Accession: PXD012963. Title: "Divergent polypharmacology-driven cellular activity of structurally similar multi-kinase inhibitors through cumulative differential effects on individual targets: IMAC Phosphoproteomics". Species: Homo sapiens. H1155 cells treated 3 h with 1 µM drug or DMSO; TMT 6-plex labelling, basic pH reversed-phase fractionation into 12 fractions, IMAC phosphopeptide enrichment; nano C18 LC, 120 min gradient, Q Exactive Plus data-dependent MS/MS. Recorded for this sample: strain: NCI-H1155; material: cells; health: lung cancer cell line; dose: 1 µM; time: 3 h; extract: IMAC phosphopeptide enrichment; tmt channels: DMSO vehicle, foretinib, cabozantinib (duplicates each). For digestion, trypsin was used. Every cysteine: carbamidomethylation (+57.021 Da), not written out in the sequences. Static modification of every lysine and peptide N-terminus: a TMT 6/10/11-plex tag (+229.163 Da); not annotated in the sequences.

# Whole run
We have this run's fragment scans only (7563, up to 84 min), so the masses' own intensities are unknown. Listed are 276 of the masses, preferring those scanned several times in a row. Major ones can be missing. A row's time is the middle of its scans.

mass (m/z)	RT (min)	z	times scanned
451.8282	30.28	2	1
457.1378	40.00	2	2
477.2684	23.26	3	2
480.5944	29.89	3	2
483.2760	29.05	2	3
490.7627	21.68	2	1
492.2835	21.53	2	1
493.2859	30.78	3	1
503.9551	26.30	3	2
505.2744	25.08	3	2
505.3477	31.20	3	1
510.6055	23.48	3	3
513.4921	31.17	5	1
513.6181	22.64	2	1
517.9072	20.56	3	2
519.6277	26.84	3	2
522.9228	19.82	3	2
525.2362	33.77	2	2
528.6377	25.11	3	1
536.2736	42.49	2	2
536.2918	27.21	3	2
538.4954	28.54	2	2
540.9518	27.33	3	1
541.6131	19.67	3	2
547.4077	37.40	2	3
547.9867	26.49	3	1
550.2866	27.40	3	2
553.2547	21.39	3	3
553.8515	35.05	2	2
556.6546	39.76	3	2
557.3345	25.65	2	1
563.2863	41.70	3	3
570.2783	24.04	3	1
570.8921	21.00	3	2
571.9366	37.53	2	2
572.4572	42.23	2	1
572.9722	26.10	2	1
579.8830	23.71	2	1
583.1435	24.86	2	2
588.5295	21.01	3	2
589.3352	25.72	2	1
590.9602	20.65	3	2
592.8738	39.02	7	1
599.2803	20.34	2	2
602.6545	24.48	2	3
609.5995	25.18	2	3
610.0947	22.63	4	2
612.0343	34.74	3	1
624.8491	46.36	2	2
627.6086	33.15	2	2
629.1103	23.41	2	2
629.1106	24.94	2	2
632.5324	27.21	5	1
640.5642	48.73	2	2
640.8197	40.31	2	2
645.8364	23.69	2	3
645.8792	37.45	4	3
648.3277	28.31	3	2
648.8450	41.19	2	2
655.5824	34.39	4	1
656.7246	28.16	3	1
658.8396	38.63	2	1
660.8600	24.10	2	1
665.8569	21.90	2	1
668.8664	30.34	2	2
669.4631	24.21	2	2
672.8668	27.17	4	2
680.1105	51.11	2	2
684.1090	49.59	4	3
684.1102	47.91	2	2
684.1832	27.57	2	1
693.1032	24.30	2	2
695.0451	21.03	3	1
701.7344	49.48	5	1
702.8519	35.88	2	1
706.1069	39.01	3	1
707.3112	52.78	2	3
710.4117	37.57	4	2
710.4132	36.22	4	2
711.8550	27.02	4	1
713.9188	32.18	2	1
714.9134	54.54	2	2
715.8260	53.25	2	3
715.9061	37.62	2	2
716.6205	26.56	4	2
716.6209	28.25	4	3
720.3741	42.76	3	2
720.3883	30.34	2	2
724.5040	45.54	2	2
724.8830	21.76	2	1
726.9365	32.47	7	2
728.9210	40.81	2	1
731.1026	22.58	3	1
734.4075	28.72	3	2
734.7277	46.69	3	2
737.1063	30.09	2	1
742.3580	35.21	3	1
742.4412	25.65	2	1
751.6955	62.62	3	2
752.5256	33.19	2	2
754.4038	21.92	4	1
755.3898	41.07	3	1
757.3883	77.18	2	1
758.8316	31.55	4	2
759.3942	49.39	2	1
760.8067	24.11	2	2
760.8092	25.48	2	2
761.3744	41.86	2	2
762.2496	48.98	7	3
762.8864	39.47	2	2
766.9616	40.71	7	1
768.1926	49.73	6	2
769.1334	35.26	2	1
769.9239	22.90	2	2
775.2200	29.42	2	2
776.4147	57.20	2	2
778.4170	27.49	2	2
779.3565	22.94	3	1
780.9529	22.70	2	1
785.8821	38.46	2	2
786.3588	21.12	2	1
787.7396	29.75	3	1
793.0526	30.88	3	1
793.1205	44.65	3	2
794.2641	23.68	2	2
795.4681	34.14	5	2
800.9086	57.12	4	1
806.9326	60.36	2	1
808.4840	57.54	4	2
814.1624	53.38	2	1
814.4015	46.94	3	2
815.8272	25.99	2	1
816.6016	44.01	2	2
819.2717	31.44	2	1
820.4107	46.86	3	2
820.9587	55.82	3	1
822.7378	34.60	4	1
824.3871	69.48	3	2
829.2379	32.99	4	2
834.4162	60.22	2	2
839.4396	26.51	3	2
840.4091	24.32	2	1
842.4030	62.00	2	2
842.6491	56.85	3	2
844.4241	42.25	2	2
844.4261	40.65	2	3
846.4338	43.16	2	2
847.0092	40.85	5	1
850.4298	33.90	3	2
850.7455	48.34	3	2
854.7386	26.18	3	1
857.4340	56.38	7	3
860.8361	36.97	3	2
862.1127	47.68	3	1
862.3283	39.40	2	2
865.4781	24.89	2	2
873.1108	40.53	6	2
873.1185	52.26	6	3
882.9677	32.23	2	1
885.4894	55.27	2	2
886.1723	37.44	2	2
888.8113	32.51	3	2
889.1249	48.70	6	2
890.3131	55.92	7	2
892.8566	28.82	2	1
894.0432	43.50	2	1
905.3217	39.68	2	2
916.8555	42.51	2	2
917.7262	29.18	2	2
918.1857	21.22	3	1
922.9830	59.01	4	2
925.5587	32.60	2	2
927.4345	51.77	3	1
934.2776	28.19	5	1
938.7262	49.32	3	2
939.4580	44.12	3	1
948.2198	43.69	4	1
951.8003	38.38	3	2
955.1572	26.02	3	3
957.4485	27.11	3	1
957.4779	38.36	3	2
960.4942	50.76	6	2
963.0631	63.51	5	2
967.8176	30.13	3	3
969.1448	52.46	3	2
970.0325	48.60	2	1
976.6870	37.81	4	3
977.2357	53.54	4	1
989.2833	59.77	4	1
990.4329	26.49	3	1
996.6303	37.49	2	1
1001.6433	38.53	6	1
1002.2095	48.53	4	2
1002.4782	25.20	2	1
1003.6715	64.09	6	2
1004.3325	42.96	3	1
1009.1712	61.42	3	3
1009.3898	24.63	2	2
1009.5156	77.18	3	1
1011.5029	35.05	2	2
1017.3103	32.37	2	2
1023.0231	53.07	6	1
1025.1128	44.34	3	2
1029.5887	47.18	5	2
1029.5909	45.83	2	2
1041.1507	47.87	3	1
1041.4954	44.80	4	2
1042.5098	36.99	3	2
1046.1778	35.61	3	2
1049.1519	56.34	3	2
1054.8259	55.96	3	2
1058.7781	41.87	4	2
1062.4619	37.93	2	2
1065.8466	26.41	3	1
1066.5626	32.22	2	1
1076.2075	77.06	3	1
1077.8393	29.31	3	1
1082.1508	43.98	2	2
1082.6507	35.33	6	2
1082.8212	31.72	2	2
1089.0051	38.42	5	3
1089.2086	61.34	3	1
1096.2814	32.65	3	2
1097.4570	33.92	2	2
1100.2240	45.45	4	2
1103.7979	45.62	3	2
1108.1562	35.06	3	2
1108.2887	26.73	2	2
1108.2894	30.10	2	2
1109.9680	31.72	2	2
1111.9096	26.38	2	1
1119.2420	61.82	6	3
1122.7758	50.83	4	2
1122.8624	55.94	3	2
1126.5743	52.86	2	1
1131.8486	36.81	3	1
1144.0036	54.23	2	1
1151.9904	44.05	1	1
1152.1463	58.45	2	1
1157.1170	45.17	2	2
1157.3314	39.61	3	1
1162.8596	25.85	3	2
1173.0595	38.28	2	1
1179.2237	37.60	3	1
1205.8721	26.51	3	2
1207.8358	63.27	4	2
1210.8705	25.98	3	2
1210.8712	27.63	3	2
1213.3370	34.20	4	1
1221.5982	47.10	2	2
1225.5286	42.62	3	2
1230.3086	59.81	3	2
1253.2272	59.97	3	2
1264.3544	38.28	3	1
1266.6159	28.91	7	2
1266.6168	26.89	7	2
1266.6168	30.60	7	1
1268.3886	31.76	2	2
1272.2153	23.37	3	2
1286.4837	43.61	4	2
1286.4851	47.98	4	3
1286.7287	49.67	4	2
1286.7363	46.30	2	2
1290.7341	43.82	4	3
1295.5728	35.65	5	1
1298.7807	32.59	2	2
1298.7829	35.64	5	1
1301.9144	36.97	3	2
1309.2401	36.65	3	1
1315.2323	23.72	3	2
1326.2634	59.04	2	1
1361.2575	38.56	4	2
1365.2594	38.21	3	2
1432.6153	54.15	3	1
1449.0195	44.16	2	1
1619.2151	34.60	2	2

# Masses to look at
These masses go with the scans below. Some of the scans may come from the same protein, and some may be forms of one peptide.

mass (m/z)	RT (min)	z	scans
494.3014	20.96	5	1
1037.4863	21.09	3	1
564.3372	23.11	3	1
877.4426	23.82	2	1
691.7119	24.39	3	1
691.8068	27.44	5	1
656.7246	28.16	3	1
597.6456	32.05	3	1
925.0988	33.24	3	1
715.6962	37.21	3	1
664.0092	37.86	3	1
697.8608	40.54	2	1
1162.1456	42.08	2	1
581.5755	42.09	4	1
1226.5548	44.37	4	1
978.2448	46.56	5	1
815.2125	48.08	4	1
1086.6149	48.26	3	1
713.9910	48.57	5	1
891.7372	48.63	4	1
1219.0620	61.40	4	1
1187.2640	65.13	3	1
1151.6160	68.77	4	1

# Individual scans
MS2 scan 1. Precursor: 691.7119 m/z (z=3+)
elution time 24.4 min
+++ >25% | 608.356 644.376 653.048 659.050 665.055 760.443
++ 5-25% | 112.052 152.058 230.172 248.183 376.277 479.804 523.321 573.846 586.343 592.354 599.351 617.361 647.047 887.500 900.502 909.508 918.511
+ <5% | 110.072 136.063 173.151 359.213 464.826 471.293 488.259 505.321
Annotated peaks:
- y_1, 376.28
- y_2, 505.32
- y_3, 592.35
- y_5, 760.44
- b_1, 359.21
- b_2, 488.26
- b_4^2, 479.80
- b_5^2, 523.32
- b_6^2, 573.85
- b_4-NH3^2, 471.29
- b_7-H3PO4^2, 608.36
- precursor-H3PO4^3, 659.05
- intact tag, 230.17
Interpretation: EELKSTS[+79.9663]PASEK
Confidence: 95%
Source protein: MYND-type zinc finger-containing chromatin reader ZMYND8 (ZMYND8, Q9ULU4)

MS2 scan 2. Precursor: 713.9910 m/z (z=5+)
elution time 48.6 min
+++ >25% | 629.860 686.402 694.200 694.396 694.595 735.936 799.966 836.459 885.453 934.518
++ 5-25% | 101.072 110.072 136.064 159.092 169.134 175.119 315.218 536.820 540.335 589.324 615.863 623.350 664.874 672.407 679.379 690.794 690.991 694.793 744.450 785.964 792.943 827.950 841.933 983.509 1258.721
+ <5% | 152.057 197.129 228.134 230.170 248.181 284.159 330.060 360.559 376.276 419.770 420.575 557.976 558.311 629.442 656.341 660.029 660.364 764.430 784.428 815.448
Annotated peaks:
- y_1, 175.12
- y_3^2, 315.22
- y_8^2, 589.32
- y_13^2, 841.93
- y_14^2, 885.45
- y_16^2, 983.51
- b_5^2, 419.77
- b_7^2, 536.82
- b_8, 1258.72
- b_8^2, 629.86
- b_9^2, 686.40
- b_10^2, 735.94
- b_11^2, 799.97
- y_8-H3PO4^2, 540.34
- y_10-H3PO4^2, 679.38
- y_12-H3PO4^2, 764.43
- y_13-H3PO4^2, 792.94
- y_14-H3PO4^2, 836.46
- y_16-H3PO4^2, 934.52
- internal PV-CO, 169.13
- internal PV, 197.13
- internal VQ, 228.13
- internal PVS, 284.16
- Q immonium, 101.07
- W immonium, 159.09
- intact tag, 230.17
Interpretation: LIRPEYAWIVQPVSGAVYDRPGAS[+79.9663]PKR via the M+2 peak
Confidence: 95%
Source protein: Nuclear pore complex protein Nup160 (NUP160, Q12769)

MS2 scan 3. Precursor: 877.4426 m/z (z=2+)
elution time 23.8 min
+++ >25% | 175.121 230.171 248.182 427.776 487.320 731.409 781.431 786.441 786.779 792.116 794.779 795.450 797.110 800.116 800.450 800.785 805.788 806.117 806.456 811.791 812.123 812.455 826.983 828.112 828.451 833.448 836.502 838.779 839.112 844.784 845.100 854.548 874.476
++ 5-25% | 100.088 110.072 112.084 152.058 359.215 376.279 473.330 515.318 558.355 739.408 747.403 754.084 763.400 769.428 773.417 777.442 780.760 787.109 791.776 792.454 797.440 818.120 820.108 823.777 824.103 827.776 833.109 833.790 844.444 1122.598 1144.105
Annotated peaks: none made
Interpretation: unidentified

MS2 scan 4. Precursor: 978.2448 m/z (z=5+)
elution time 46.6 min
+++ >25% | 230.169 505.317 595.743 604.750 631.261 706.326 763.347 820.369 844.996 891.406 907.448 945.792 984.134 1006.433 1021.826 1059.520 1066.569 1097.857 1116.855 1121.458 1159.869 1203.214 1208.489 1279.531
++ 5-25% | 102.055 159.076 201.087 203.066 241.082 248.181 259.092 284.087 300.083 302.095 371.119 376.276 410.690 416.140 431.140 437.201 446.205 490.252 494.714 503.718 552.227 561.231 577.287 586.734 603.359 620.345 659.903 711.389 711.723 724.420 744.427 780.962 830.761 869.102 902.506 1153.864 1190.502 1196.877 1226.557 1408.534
Annotated peaks:
- y_1, 376.28
- y_2, 505.32
- y_3, 620.35
- y_6^2, 603.36
- y_7^2, 659.90
- y_8^2, 724.42
- y_9^2, 780.96
- y_10^2, 845.00
- y_11^2, 902.51
- y_14^2, 1066.57
- y_14^3, 711.39
- y_17^3, 830.76
- y_18^3, 869.10
- y_19^3, 907.45
- y_20^3, 945.79
- y_21^3, 984.13
- y_22^3, 1021.83
- y_23^3, 1059.52
- y_24^3, 1097.86
- y_25^3, 1116.86
- y_26^3, 1159.87
- b_2, 490.25
- b_3, 577.29
- b_4, 706.33
- b_5, 763.35
- b_6, 820.37
- b_7, 891.41
- b_8, 1006.43
- b_9, 1121.46
- b_10, 1208.49
- b_11, 1279.53
- internal SA, 159.08
- internal AE, 201.09
- internal DS, 203.07
- internal EE-H2O, 241.08
- internal EE, 259.09
- internal ADD, 302.10
- internal GDDQ, 416.14
- internal EEGD, 431.14
- E immonium, 102.06
- intact tag, 230.17
- y_14^3 iso1, 711.72
Interpretation: MESEGGADDSAEEGDLLDDDDNEDRGDDQLELIKDDEK via the M+2 peak
Confidence: 55%
Also possible: MESEGGADDSAEEGDLLDDDDN[+0.9840]EDRGDDQLELIKDDEK via the M+1 peak - 40%
Source protein: Heterogeneous nuclear ribonucleoproteins C1/C2 (HNRNPC, P07910)

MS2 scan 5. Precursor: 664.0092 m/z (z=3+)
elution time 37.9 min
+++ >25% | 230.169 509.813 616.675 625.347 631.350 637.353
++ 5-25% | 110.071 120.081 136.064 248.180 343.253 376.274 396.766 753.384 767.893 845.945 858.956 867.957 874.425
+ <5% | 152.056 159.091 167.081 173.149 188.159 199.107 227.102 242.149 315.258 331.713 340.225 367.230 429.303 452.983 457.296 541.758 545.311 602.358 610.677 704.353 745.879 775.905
Annotated peaks:
- y_1, 376.27
- y_3^2, 340.23
- y_4^2, 396.77
- y_6^2, 509.81
- b_1, 343.25
- b_2, 457.30
- b_4, 704.35
- y_3-NH3^2, 331.71
- b_6-H3PO4, 874.43
- a_1, 315.26
- a_2, 429.30
- precursor-H3PO4^3, 631.35
- internal PE-CO, 199.11
- internal PE, 227.10
- F immonium, 120.08
- intact tag, 230.17
Interpretation: LNCSTS[+79.9663]PEIFRK
Confidence: 90%
Also possible: LNCST[+79.9663]SPEIFRK - 5%
Source protein: La-related protein 6 (LARP6, Q9BRS8)

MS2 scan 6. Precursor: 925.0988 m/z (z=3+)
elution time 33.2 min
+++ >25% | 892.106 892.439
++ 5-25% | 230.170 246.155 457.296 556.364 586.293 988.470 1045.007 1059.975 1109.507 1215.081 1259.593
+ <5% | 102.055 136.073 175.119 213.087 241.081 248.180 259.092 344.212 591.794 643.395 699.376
Annotated peaks:
- y_1, 175.12
- y_2, 246.16
- y_6, 586.29
- y_7, 699.38
- b_1, 344.21
- b_2, 457.30
- b_3, 556.36
- b_4, 643.40
- y_11-H3PO4^2, 591.79
- y_19-H3PO4^2, 1059.98
- y_20-H3PO4^2, 1109.51
- b_15-H3PO4^2, 988.47
- b_16-H3PO4^2, 1045.01
- b_20-H3PO4^2, 1215.08
- precursor-H3PO4^3, 892.11
- internal EE-H2O, 241.08
- internal EE, 259.09
- E immonium, 102.06
- Y immonium, 136.07
- intact tag, 230.17
- precursor-H3PO4^3 iso1, 892.44
Interpretation: NLVSPAYCTQES[+79.9663]REEIPGGEAR via the M+1 peak
Confidence: 85%
Also possible: NLVSPAYCT[+79.9663]QESREEIPGGEAR via the M+1 peak - 5%
Source protein: Gamma-taxilin (TXLNG, Q9NUQ3)

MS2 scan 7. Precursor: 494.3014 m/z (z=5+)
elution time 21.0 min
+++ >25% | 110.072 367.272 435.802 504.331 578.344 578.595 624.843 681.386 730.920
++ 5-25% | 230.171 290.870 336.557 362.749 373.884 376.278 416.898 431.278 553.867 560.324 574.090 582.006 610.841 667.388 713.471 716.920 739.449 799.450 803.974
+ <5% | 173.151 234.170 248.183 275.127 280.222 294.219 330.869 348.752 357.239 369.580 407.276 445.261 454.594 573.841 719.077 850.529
Annotated peaks:
- y_1, 376.28
- y_2^2, 367.27
- y_3^2, 435.80
- y_3^3, 290.87
- y_4^2, 504.33
- y_4^3, 336.56
- y_5^2, 553.87
- y_5^3, 369.58
- y_6^3, 407.28
- y_8^2, 739.45
- y_9^2, 803.97
- y_10^3, 582.01
- b_1^2, 294.22
- b_2^2, 362.75
- b_3^2, 431.28
- b_4^3, 330.87
- b_5^2, 560.32
- b_5^3, 373.88
- b_6^2, 624.84
- b_6^3, 416.90
- b_7^2, 681.39
- b_7^3, 454.59
- b_8^2, 730.92
- b_9^2, 799.45
- internal HH, 275.13
- H immonium, 110.07
- intact tag, 230.17
Interpretation: KHHEEEIVHHKK
Confidence: 99%
Source protein: ATPase inhibitor, mitochondrial (ATP5IF1, Q9UII2)

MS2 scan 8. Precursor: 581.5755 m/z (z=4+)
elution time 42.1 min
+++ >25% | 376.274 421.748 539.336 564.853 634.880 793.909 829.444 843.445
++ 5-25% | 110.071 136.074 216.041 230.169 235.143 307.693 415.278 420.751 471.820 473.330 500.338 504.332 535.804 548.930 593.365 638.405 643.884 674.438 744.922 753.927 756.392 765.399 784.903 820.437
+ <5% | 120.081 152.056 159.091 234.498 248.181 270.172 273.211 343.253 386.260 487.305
Annotated peaks:
- y_1, 376.27
- y_2, 539.34
- y_2^2, 270.17
- y_3, 638.41
- b_1, 343.25
- b_3^2, 415.28
- b_4^2, 471.82
- b_6^2, 564.85
- b_7^2, 593.37
- b_9^2, 765.40
- b_10^2, 793.91
- b_11^2, 843.45
- b_8-H3PO4^2, 634.88
- b_9-H2O^2, 756.39
- b_10-H3PO4^2, 744.92
- b_10-H2O^2, 784.90
- internal EK, 487.31
- Y immonium, 136.07
- intact tag, 230.17
Interpretation: IEKIGEGT[+79.9663]YGVVYK
Confidence: 50%
Also possible: IEKIGEGTY[+79.9663]GVVYK - 45%
Source protein: Cyclin-dependent kinase 1 (CDK1, P06493)

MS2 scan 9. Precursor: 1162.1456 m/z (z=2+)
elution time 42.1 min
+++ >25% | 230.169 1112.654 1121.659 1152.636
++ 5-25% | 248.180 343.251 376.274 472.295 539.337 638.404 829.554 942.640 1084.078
Annotated peaks:
- y_1, 376.27
- y_2, 539.34
- y_3, 638.40
- b_1, 343.25
- b_2, 472.30
- b_3, 829.55
- b_4, 942.64
- intact tag, 230.17
Interpretation: IEKIGEGT[+79.9663]YGVVYK
Confidence: 65%
Also possible: IEKIGEGTY[+79.9663]GVVYK - 35%
Source protein: Cyclin-dependent kinase 1 (CDK1, P06493)

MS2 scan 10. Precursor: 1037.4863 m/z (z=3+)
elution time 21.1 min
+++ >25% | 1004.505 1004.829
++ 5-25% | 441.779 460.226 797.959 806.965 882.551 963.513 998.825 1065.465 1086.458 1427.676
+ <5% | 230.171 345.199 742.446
Annotated peaks:
- y_5, 882.55
- y_5^2, 441.78
- y_8^2, 742.45
- y_9^2, 806.97
- b_1, 345.20
- b_2, 460.23
- b_8, 1086.46
- y_9-H2O^2, 797.96
- y_12-H3PO4^2, 963.51
- b_15-H3PO4^2, 1065.47
- intact tag, 230.17
Interpretation: DDSHSAEDS[+79.9663]EDEKEDHKNVR via the M+1 peak
Confidence: 90%
Source protein: Nuclear ubiquitous casein and cyclin-dependent kinase substrate 1 (NUCKS1, Q9H1E3)

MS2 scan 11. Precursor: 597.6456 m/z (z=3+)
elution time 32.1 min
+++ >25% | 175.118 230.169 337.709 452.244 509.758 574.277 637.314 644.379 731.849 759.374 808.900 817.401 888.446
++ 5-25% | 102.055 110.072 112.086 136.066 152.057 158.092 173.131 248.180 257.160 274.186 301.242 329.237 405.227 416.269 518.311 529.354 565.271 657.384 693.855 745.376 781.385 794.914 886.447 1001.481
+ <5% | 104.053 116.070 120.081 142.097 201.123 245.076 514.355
Annotated peaks:
- y_1, 175.12
- y_2, 274.19
- y_3, 405.23
- y_4, 518.31
- y_5^2, 337.71
- y_7^2, 452.24
- y_8^2, 509.76
- y_9^2, 574.28
- y_12^2, 731.85
- b_1, 329.24
- b_2, 416.27
- b_3, 529.35
- b_4, 644.38
- b_6, 888.45
- b_9^2, 637.31
- b_10^2, 693.86
- b_11^2, 759.37
- y_1-NH3, 158.09
- y_2-NH3, 257.16
- y_5-NH3, 657.38
- y_7-NH3, 886.45
- y_8-NH3, 1001.48
- y_9-H2O^2, 565.27
- a_1, 301.24
- internal SL, 201.12
- internal DE, 245.08
- E immonium, 102.06
- M immonium, 104.05
- R-NH3 immonium, 112.09
- intact tag, 230.17
Interpretation: VSLDEDNDRLMVR
Confidence: 99%
Source protein: Seizure 6-like protein 2 (SEZ6L2, Q6UXD5)

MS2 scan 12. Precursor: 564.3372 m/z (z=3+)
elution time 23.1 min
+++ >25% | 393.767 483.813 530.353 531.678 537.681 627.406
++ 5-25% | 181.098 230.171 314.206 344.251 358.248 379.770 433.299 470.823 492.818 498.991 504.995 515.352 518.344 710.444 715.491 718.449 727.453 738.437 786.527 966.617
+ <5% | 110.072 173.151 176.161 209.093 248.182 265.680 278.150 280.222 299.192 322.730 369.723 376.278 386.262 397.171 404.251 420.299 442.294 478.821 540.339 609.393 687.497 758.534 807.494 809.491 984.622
Annotated peaks:
- y_1, 376.28
- y_2, 433.30
- y_3, 530.35
- y_3^2, 265.68
- y_4, 627.41
- y_4^2, 314.21
- b_2^2, 322.73
- b_3, 715.49
- b_3^2, 358.25
- b_4, 786.53
- b_4^2, 393.77
- b_5^2, 442.29
- y_4-H2O, 609.39
- y_5-H3PO4, 710.44
- y_6-H3PO4, 807.49
- y_6-H3PO4^2, 404.25
- b_6-H3PO4, 966.62
- b_6-H3PO4^2, 483.81
- a_3, 687.50
- a_4, 758.53
- precursor-H3PO4^3, 531.68
- intact tag, 230.17
Interpretation: KGAAPT[+79.9663]PPGK
Confidence: 99%
Source protein: Treacle protein (TCOF1, Q13428)

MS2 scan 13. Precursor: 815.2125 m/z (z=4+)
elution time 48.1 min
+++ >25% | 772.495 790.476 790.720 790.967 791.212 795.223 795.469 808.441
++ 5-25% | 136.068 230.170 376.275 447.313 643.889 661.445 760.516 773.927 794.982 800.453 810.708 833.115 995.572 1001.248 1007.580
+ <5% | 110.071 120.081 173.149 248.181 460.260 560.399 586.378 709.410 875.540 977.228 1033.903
Annotated peaks:
- y_1, 376.28
- y_2, 447.31
- y_3, 560.40
- y_4, 661.45
- y_5, 760.52
- y_6, 875.54
- y_10^2, 772.50
- b_2, 460.26
- b_7^2, 586.38
- b_8^2, 643.89
- b_9^2, 709.41
- b_10^2, 773.93
- b_16^3, 833.12
- b_11-H3PO4^2, 808.44
- precursor-NH3^4, 810.71
- intact tag, 230.17
Interpretation: TEVALAKDMES[+79.9663]PTKLDVTLAK via the M+1 peak
Confidence: 99%
Source protein: Microtubule-associated protein 4 (MAP4, P27816)

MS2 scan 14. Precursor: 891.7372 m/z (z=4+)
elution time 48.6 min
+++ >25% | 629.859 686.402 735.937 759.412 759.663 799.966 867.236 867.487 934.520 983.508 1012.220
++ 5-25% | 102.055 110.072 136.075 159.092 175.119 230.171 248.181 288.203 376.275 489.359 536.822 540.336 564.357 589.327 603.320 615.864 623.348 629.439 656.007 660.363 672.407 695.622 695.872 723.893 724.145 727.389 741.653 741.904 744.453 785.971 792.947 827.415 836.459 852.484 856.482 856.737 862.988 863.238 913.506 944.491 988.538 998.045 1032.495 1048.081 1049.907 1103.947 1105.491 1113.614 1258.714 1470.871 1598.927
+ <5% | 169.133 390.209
Annotated peaks:
- y_1, 175.12
- y_8^2, 589.33
- y_16^2, 983.51
- y_16^3, 656.01
- b_7^2, 536.82
- b_8, 1258.71
- b_8^2, 629.86
- b_9^2, 686.40
- b_10, 1470.87
- b_10^2, 735.94
- b_11, 1598.93
- b_11^2, 799.97
- y_4-NH3^2, 390.21
- y_8-H3PO4^2, 540.34
- y_13-H3PO4^2, 792.95
- y_14-H3PO4^2, 836.46
- y_16-H3PO4^2, 934.52
- y_18-H3PO4^2, 1048.08
- precursor-H3PO4^4, 867.24
- E immonium, 102.06
- Y immonium, 136.08
- W immonium, 159.09
- intact tag, 230.17
- precursor-H3PO4^4 iso1, 867.49
Interpretation: LIRPEYAWIVQPVSGAVYDRPGAS[+79.9663]PKR
Confidence: 90%
Source protein: Nuclear pore complex protein Nup160 (NUP160, Q12769)

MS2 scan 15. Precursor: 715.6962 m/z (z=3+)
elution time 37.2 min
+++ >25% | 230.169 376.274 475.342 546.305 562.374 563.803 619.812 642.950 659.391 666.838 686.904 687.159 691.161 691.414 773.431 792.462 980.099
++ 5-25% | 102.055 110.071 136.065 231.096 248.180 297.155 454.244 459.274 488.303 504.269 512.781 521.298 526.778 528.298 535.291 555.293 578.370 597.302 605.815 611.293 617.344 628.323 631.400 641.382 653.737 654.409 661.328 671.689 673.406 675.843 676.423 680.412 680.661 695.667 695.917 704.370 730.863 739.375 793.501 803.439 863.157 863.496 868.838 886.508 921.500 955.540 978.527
Annotated peaks:
- y_1, 376.27
- y_2, 475.34
- y_3, 562.37
- y_4, 691.41
- y_5, 792.46
- y_6, 921.50
- y_7, 978.53
- b_3, 459.27
- b_4, 546.31
- b_5, 659.39
- b_6, 773.43
- b_7, 886.51
- y_4-H2O, 673.41
- b_4-H2O, 528.30
- b_5-H2O, 641.38
- b_8-H3PO4, 955.54
- internal ET, 231.10
- E immonium, 102.06
- intact tag, 230.17
Interpretation: AASSLNLS[+79.9663]NGETESVK
Confidence: 99%
Source protein: Isoform 3 of Mitogen-activated protein kinase kinase kinase kinase 4 (MAP4K4, O95819-3) (or a close relative)

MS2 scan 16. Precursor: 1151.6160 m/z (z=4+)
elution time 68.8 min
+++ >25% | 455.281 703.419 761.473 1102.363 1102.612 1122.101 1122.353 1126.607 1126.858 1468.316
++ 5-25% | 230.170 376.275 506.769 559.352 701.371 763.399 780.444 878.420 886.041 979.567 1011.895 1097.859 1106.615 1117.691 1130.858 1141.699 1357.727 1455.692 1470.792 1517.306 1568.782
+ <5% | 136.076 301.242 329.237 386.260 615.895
Annotated peaks:
- y_1, 376.28
- y_4, 703.42
- y_6, 1117.69
- y_6^2, 559.35
- y_7^2, 615.90
- y_12^2, 886.04
- y_15^2, 1141.70
- y_15^3, 761.47
- y_22^3, 1011.90
- b_1, 329.24
- b_2, 386.26
- b_5, 763.40
- b_6, 878.42
- b_11, 1455.69
- b_12, 1568.78
- b_3-H3PO4, 455.28
- b_6-H3PO4, 780.44
- b_11-H3PO4, 1357.73
- b_12-H3PO4, 1470.79
- a_1, 301.24
- precursor-H3PO4^4, 1126.61
- Y immonium, 136.08
- intact tag, 230.17
- precursor-H3PO4^4 iso1, 1126.86
Interpretation: VGS[+79.9663]PLDYSLVDLPSTNGQS[+79.9663]PGKAIENLIGKPTEK via the M+2 peak
Confidence: 60%
Also possible: VGS[+79.9663]PLDYSLVDLPS[+79.9663]TNGQSPGKAIENLIGKPTEK via the M+2 peak - 15%; VGS[+79.9663]PLDYSLVDLPS[+79.9663]TN[+0.9840]GQSPGKAIENLIGKPTEK via the M+1 peak - 10%; VGS[+79.9663]PLDYSLVDLPST[+79.9663]NGQSPGKAIENLIGKPTEK via the M+2 peak - 5%
Source protein: Remodeling and spacing factor 1 (RSF1, Q96T23)

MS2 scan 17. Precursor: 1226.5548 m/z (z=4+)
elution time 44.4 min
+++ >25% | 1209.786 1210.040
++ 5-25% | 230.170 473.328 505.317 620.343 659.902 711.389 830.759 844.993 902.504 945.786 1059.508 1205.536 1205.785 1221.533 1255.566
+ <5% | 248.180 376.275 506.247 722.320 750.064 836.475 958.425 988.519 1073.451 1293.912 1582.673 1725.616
Annotated peaks:
- y_1, 376.28
- y_2, 505.32
- y_3, 620.34
- y_7^2, 659.90
- y_10^2, 844.99
- y_11^2, 902.50
- y_14^3, 711.39
- y_17^3, 830.76
- y_20^3, 945.79
- y_23^3, 1059.51
- b_2, 506.25
- b_4, 722.32
- y_10-NH3^2, 836.48
- b_8-CH4SO, 958.43
- b_9-CH4SO, 1073.45
- intact tag, 230.17
Interpretation: M[+15.9949]ESEGGADDSAEEGDLLDDDDNEDRGDDQLELIKDDEK via the M+2 peak
Confidence: 65%
Also possible: M[+15.9949]ESEGGADDSAEEGDLLDDDDN[+0.9840]EDRGDDQLELIKDDEK via the M+1 peak - 20%
Source protein: Heterogeneous nuclear ribonucleoproteins C1/C2 (HNRNPC, P07910)

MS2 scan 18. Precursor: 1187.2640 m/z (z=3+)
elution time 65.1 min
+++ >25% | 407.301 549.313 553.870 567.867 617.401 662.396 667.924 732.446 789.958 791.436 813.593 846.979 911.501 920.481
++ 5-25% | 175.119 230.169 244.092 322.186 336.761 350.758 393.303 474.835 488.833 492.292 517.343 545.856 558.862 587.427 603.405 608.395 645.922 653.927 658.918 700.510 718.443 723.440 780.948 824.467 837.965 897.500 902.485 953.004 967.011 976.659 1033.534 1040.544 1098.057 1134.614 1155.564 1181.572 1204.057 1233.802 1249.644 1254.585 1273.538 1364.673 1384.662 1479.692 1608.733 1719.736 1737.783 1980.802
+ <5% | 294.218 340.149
Annotated peaks:
- y_1, 175.12
- y_2, 322.19
- y_4, 492.29
- y_5, 549.31
- y_6, 662.40
- y_7, 791.44
- y_8, 920.48
- y_10, 1134.61
- y_11, 1249.64
- y_12, 1364.67
- y_13, 1479.69
- y_14, 1608.73
- y_15, 1737.78
- b_1, 587.43
- b_1^2, 294.22
- b_2, 700.51
- b_2^2, 350.76
- b_3, 813.59
- b_3^2, 407.30
- b_4, 976.66
- b_4^2, 488.83
- b_5^2, 517.34
- b_6^2, 567.87
- b_7, 1233.80
- b_7^2, 617.40
- b_8^2, 667.92
- b_9^2, 732.45
- b_10^2, 789.96
- b_11^2, 846.98
- b_12^2, 911.50
- b_14^2, 1040.54
- b_15^2, 1098.06
- b_16^2, 1155.56
- b_20^2, 1384.66
- b_6-H2O^2, 558.86
- b_7-H2O^2, 608.40
- b_8-H2O^2, 658.92
- b_9-H2O^2, 723.44
- b_10-H2O^2, 780.95
- b_13-H2O^2, 967.01
- internal NE, 244.09
- intact tag, 230.17
Interpretation: KLIYGTVTEDNEEEDDDTLEELGGLFR via the M+1 peak
Confidence: 99%
Source protein: Ribosome biogenesis protein BMS1 homolog (BMS1, Q14692)

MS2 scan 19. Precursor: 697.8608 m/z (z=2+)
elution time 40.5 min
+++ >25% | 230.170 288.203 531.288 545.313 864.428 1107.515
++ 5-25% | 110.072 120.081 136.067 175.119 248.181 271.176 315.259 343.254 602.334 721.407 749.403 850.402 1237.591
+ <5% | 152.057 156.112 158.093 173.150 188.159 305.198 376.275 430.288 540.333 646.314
Annotated peaks:
- y_1, 175.12
- y_2, 288.20
- y_8, 850.40
- b_1, 343.25
- b_2, 430.29
- b_3, 545.31
- b_4, 602.33
- b_9, 1107.52
- y_1-NH3, 158.09
- y_2-NH3, 271.18
- a_1, 315.26
- intact tag, 230.17
Interpretation: LSDGDMTSALR
Confidence: 99%
Source protein: ATR-interacting protein (ATRIP, Q8WXE1)

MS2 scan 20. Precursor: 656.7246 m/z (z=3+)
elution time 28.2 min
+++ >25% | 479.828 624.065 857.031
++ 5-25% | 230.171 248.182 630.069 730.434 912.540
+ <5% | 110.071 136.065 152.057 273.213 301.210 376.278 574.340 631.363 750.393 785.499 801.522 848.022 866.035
Annotated peaks:
- y_1, 376.28
- y_4^2, 479.83
- b_1, 301.21
- b_4, 574.34
- b_5, 631.36
- b_6, 730.43
- y_11-H3PO4^2, 785.50
- b_8-H3PO4, 912.54
- a_1, 273.21
- precursor-H3PO4^3, 624.07
- intact tag, 230.17
Interpretation: ASSVGVLS[+79.9663]PQKK
Confidence: 99%
Source protein: HMG domain-containing protein 4 (HMGXB4, Q9UGU5)

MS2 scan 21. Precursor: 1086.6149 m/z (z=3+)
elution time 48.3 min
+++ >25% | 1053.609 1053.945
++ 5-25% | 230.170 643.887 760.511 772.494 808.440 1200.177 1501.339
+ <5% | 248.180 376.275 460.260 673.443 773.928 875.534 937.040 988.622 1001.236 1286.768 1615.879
Annotated peaks:
- y_1, 376.28
- y_5, 760.51
- y_6, 875.53
- y_7, 988.62
- y_8^2, 673.44
- y_10^2, 772.49
- b_2, 460.26
- b_8, 1286.77
- b_8^2, 643.89
- b_10^2, 773.93
- y_13-H3PO4^2, 937.04
- b_11-H3PO4, 1615.88
- b_11-H3PO4^2, 808.44
- b_16-H3PO4^2, 1200.18
- intact tag, 230.17
Interpretation: TEVALAKDMES[+79.9663]PTKLDVTLAK via the M+1 peak
Confidence: 90%
Source protein: Microtubule-associated protein 4 (MAP4, P27816)

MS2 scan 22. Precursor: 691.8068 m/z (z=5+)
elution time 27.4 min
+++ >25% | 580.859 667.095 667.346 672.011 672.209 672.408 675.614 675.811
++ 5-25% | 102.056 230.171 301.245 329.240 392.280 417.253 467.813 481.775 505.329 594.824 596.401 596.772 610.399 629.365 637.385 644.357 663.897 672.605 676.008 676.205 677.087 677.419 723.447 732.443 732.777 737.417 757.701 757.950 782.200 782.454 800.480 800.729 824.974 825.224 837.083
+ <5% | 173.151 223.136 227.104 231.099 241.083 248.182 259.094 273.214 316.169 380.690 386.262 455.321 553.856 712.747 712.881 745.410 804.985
Annotated peaks:
- y_4^2, 467.81
- y_6^2, 580.86
- y_8^2, 712.88
- y_13^3, 745.41
- b_1, 329.24
- b_3^2, 392.28
- b_5^2, 505.33
- b_6^2, 553.86
- b_7^2, 610.40
- b_9^2, 723.45
- b_12^3, 677.09
- y_8-H3PO4^2, 663.90
- a_1, 301.25
- E immonium, 102.06
- intact tag, 230.17
- b_12^3 iso1, 677.42
Interpretation: VPKPEPIPEPKEPS[+79.9663]PEKNSK via the M+2 peak
Confidence: 65%
Source protein: Serine/arginine repetitive matrix protein 1 (SRRM1, Q8IYB3), if the peptide is right

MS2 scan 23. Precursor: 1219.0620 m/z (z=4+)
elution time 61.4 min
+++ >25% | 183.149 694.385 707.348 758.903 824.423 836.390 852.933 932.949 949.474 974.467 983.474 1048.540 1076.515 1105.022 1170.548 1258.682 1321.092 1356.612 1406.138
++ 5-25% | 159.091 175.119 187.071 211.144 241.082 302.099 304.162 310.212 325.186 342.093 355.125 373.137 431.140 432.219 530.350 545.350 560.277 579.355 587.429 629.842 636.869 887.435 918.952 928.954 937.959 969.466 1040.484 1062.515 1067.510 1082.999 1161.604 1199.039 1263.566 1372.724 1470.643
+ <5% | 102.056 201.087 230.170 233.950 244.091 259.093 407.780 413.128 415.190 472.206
Annotated peaks:
- y_1, 175.12
- y_2, 304.16
- y_3, 432.22
- y_4, 560.28
- y_5, 707.35
- y_6, 836.39
- y_7, 949.47
- y_8, 1048.54
- y_10, 1258.68
- y_10^2, 629.84
- y_11, 1372.72
- b_1, 587.43
- b_3^2, 407.78
- b_7^2, 579.36
- b_8^2, 636.87
- b_9^2, 694.39
- b_10^2, 758.90
- b_11^2, 824.42
- b_12^2, 852.93
- b_13^2, 932.95
- b_14^2, 983.47
- b_15^2, 1076.52
- b_16^2, 1105.02
- b_17^2, 1170.55
- b_19^2, 1263.57
- b_20^2, 1321.09
- b_21^2, 1356.61
- b_22^2, 1406.14
- y_3-NH3, 415.19
- b_14-H2O^2, 974.47
- b_15-H2O^2, 1067.51
- internal PI-CO, 183.15
- internal GE, 187.07
- internal AE, 201.09
- internal PI, 211.14
- internal EE-H2O, 241.08
- internal QD, 244.09
- internal EE, 259.09
- internal GED, 302.10
- internal PIV, 310.21
- internal NPI, 325.19
- internal EEN-H2O, 355.13
- internal EEN, 373.14
- internal EDDA, 431.14
- E immonium, 102.06
- W immonium, 159.09
- intact tag, 230.17
Interpretation: KINAGSQDDEMGCTWGMGEDAVEDDAEENPIVLEFQQER via the M+2 peak
Confidence: 98%
Source protein: Kanadaptin (SLC4A1AP, Q9BWU0)

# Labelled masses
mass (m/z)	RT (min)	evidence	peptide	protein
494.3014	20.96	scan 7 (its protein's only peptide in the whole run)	KHHEEEIVHHKK	ATP5IF1 (rests on one peptide)
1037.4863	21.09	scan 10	DDSHSAEDS[+79.9663]EDEKEDHKNVR via the M+1 peak	NUCKS1
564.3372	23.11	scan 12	KGAAPT[+79.9663]PPGK	TCOF1
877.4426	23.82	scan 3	unknown	-
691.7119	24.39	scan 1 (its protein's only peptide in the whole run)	EELKSTS[+79.9663]PASEK	ZMYND8 (rests on one peptide)
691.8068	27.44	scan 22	VPKPEPIPEPKEPS[+79.9663]PEKNSK via the M+2 peak (uncertain)	SRRM1, if the peptide is right
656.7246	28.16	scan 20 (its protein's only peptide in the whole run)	ASSVGVLS[+79.9663]PQKK	HMGXB4 (rests on one peptide)
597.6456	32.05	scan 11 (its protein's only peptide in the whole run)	VSLDEDNDRLMVR	SEZ6L2 (rests on one peptide)
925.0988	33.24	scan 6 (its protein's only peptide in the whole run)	NLVSPAYCTQES[+79.9663]REEIPGGEAR via the M+1 peak (site uncertain)	TXLNG (rests on one peptide)
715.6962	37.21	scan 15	AASSLNLS[+79.9663]NGETESVK	MAP4K4 (or a close relative)
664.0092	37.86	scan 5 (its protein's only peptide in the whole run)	LNCSTS[+79.9663]PEIFRK (site uncertain)	LARP6 (rests on one peptide)
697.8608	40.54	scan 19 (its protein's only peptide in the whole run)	LSDGDMTSALR	ATRIP (rests on one peptide)
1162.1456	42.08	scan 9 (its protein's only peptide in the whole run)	IEKIGEGT[+79.9663]YGVVYK (site uncertain)	CDK1 (rests on one peptide)
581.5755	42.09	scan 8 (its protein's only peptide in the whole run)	IEKIGEGT[+79.9663]YGVVYK (site uncertain)	CDK1 (rests on one peptide)
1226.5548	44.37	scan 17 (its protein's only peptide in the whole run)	M[+15.9949]ESEGGADDSAEEGDLLDDDDNEDRGDDQLELIKDDEK via the M+2 peak (uncertain)	HNRNPC (rests on one peptide)
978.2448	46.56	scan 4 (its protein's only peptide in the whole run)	MESEGGADDSAEEGDLLDDDDNEDRGDDQLELIKDDEK via the M+2 peak (uncertain)	HNRNPC (rests on one peptide)
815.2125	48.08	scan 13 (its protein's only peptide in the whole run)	TEVALAKDMES[+79.9663]PTKLDVTLAK via the M+1 peak	MAP4 (rests on one peptide)
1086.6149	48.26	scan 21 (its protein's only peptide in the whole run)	TEVALAKDMES[+79.9663]PTKLDVTLAK via the M+1 peak	MAP4 (rests on one peptide)
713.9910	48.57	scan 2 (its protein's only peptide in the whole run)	LIRPEYAWIVQPVSGAVYDRPGAS[+79.9663]PKR via the M+2 peak	NUP160 (rests on one peptide)
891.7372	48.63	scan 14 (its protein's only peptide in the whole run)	LIRPEYAWIVQPVSGAVYDRPGAS[+79.9663]PKR	NUP160 (rests on one peptide)
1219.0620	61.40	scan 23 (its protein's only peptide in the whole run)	KINAGSQDDEMGCTWGMGEDAVEDDAEENPIVLEFQQER via the M+2 peak	SLC4A1AP (rests on one peptide)
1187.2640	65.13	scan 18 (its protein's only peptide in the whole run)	KLIYGTVTEDNEEEDDDTLEELGGLFR via the M+1 peak	BMS1 (rests on one peptide)
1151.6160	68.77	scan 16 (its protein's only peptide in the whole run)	VGS[+79.9663]PLDYSLVDLPSTNGQS[+79.9663]PGKAIENLIGKPTEK via the M+2 peak (modification uncertain)	RSF1 (rests on one peptide)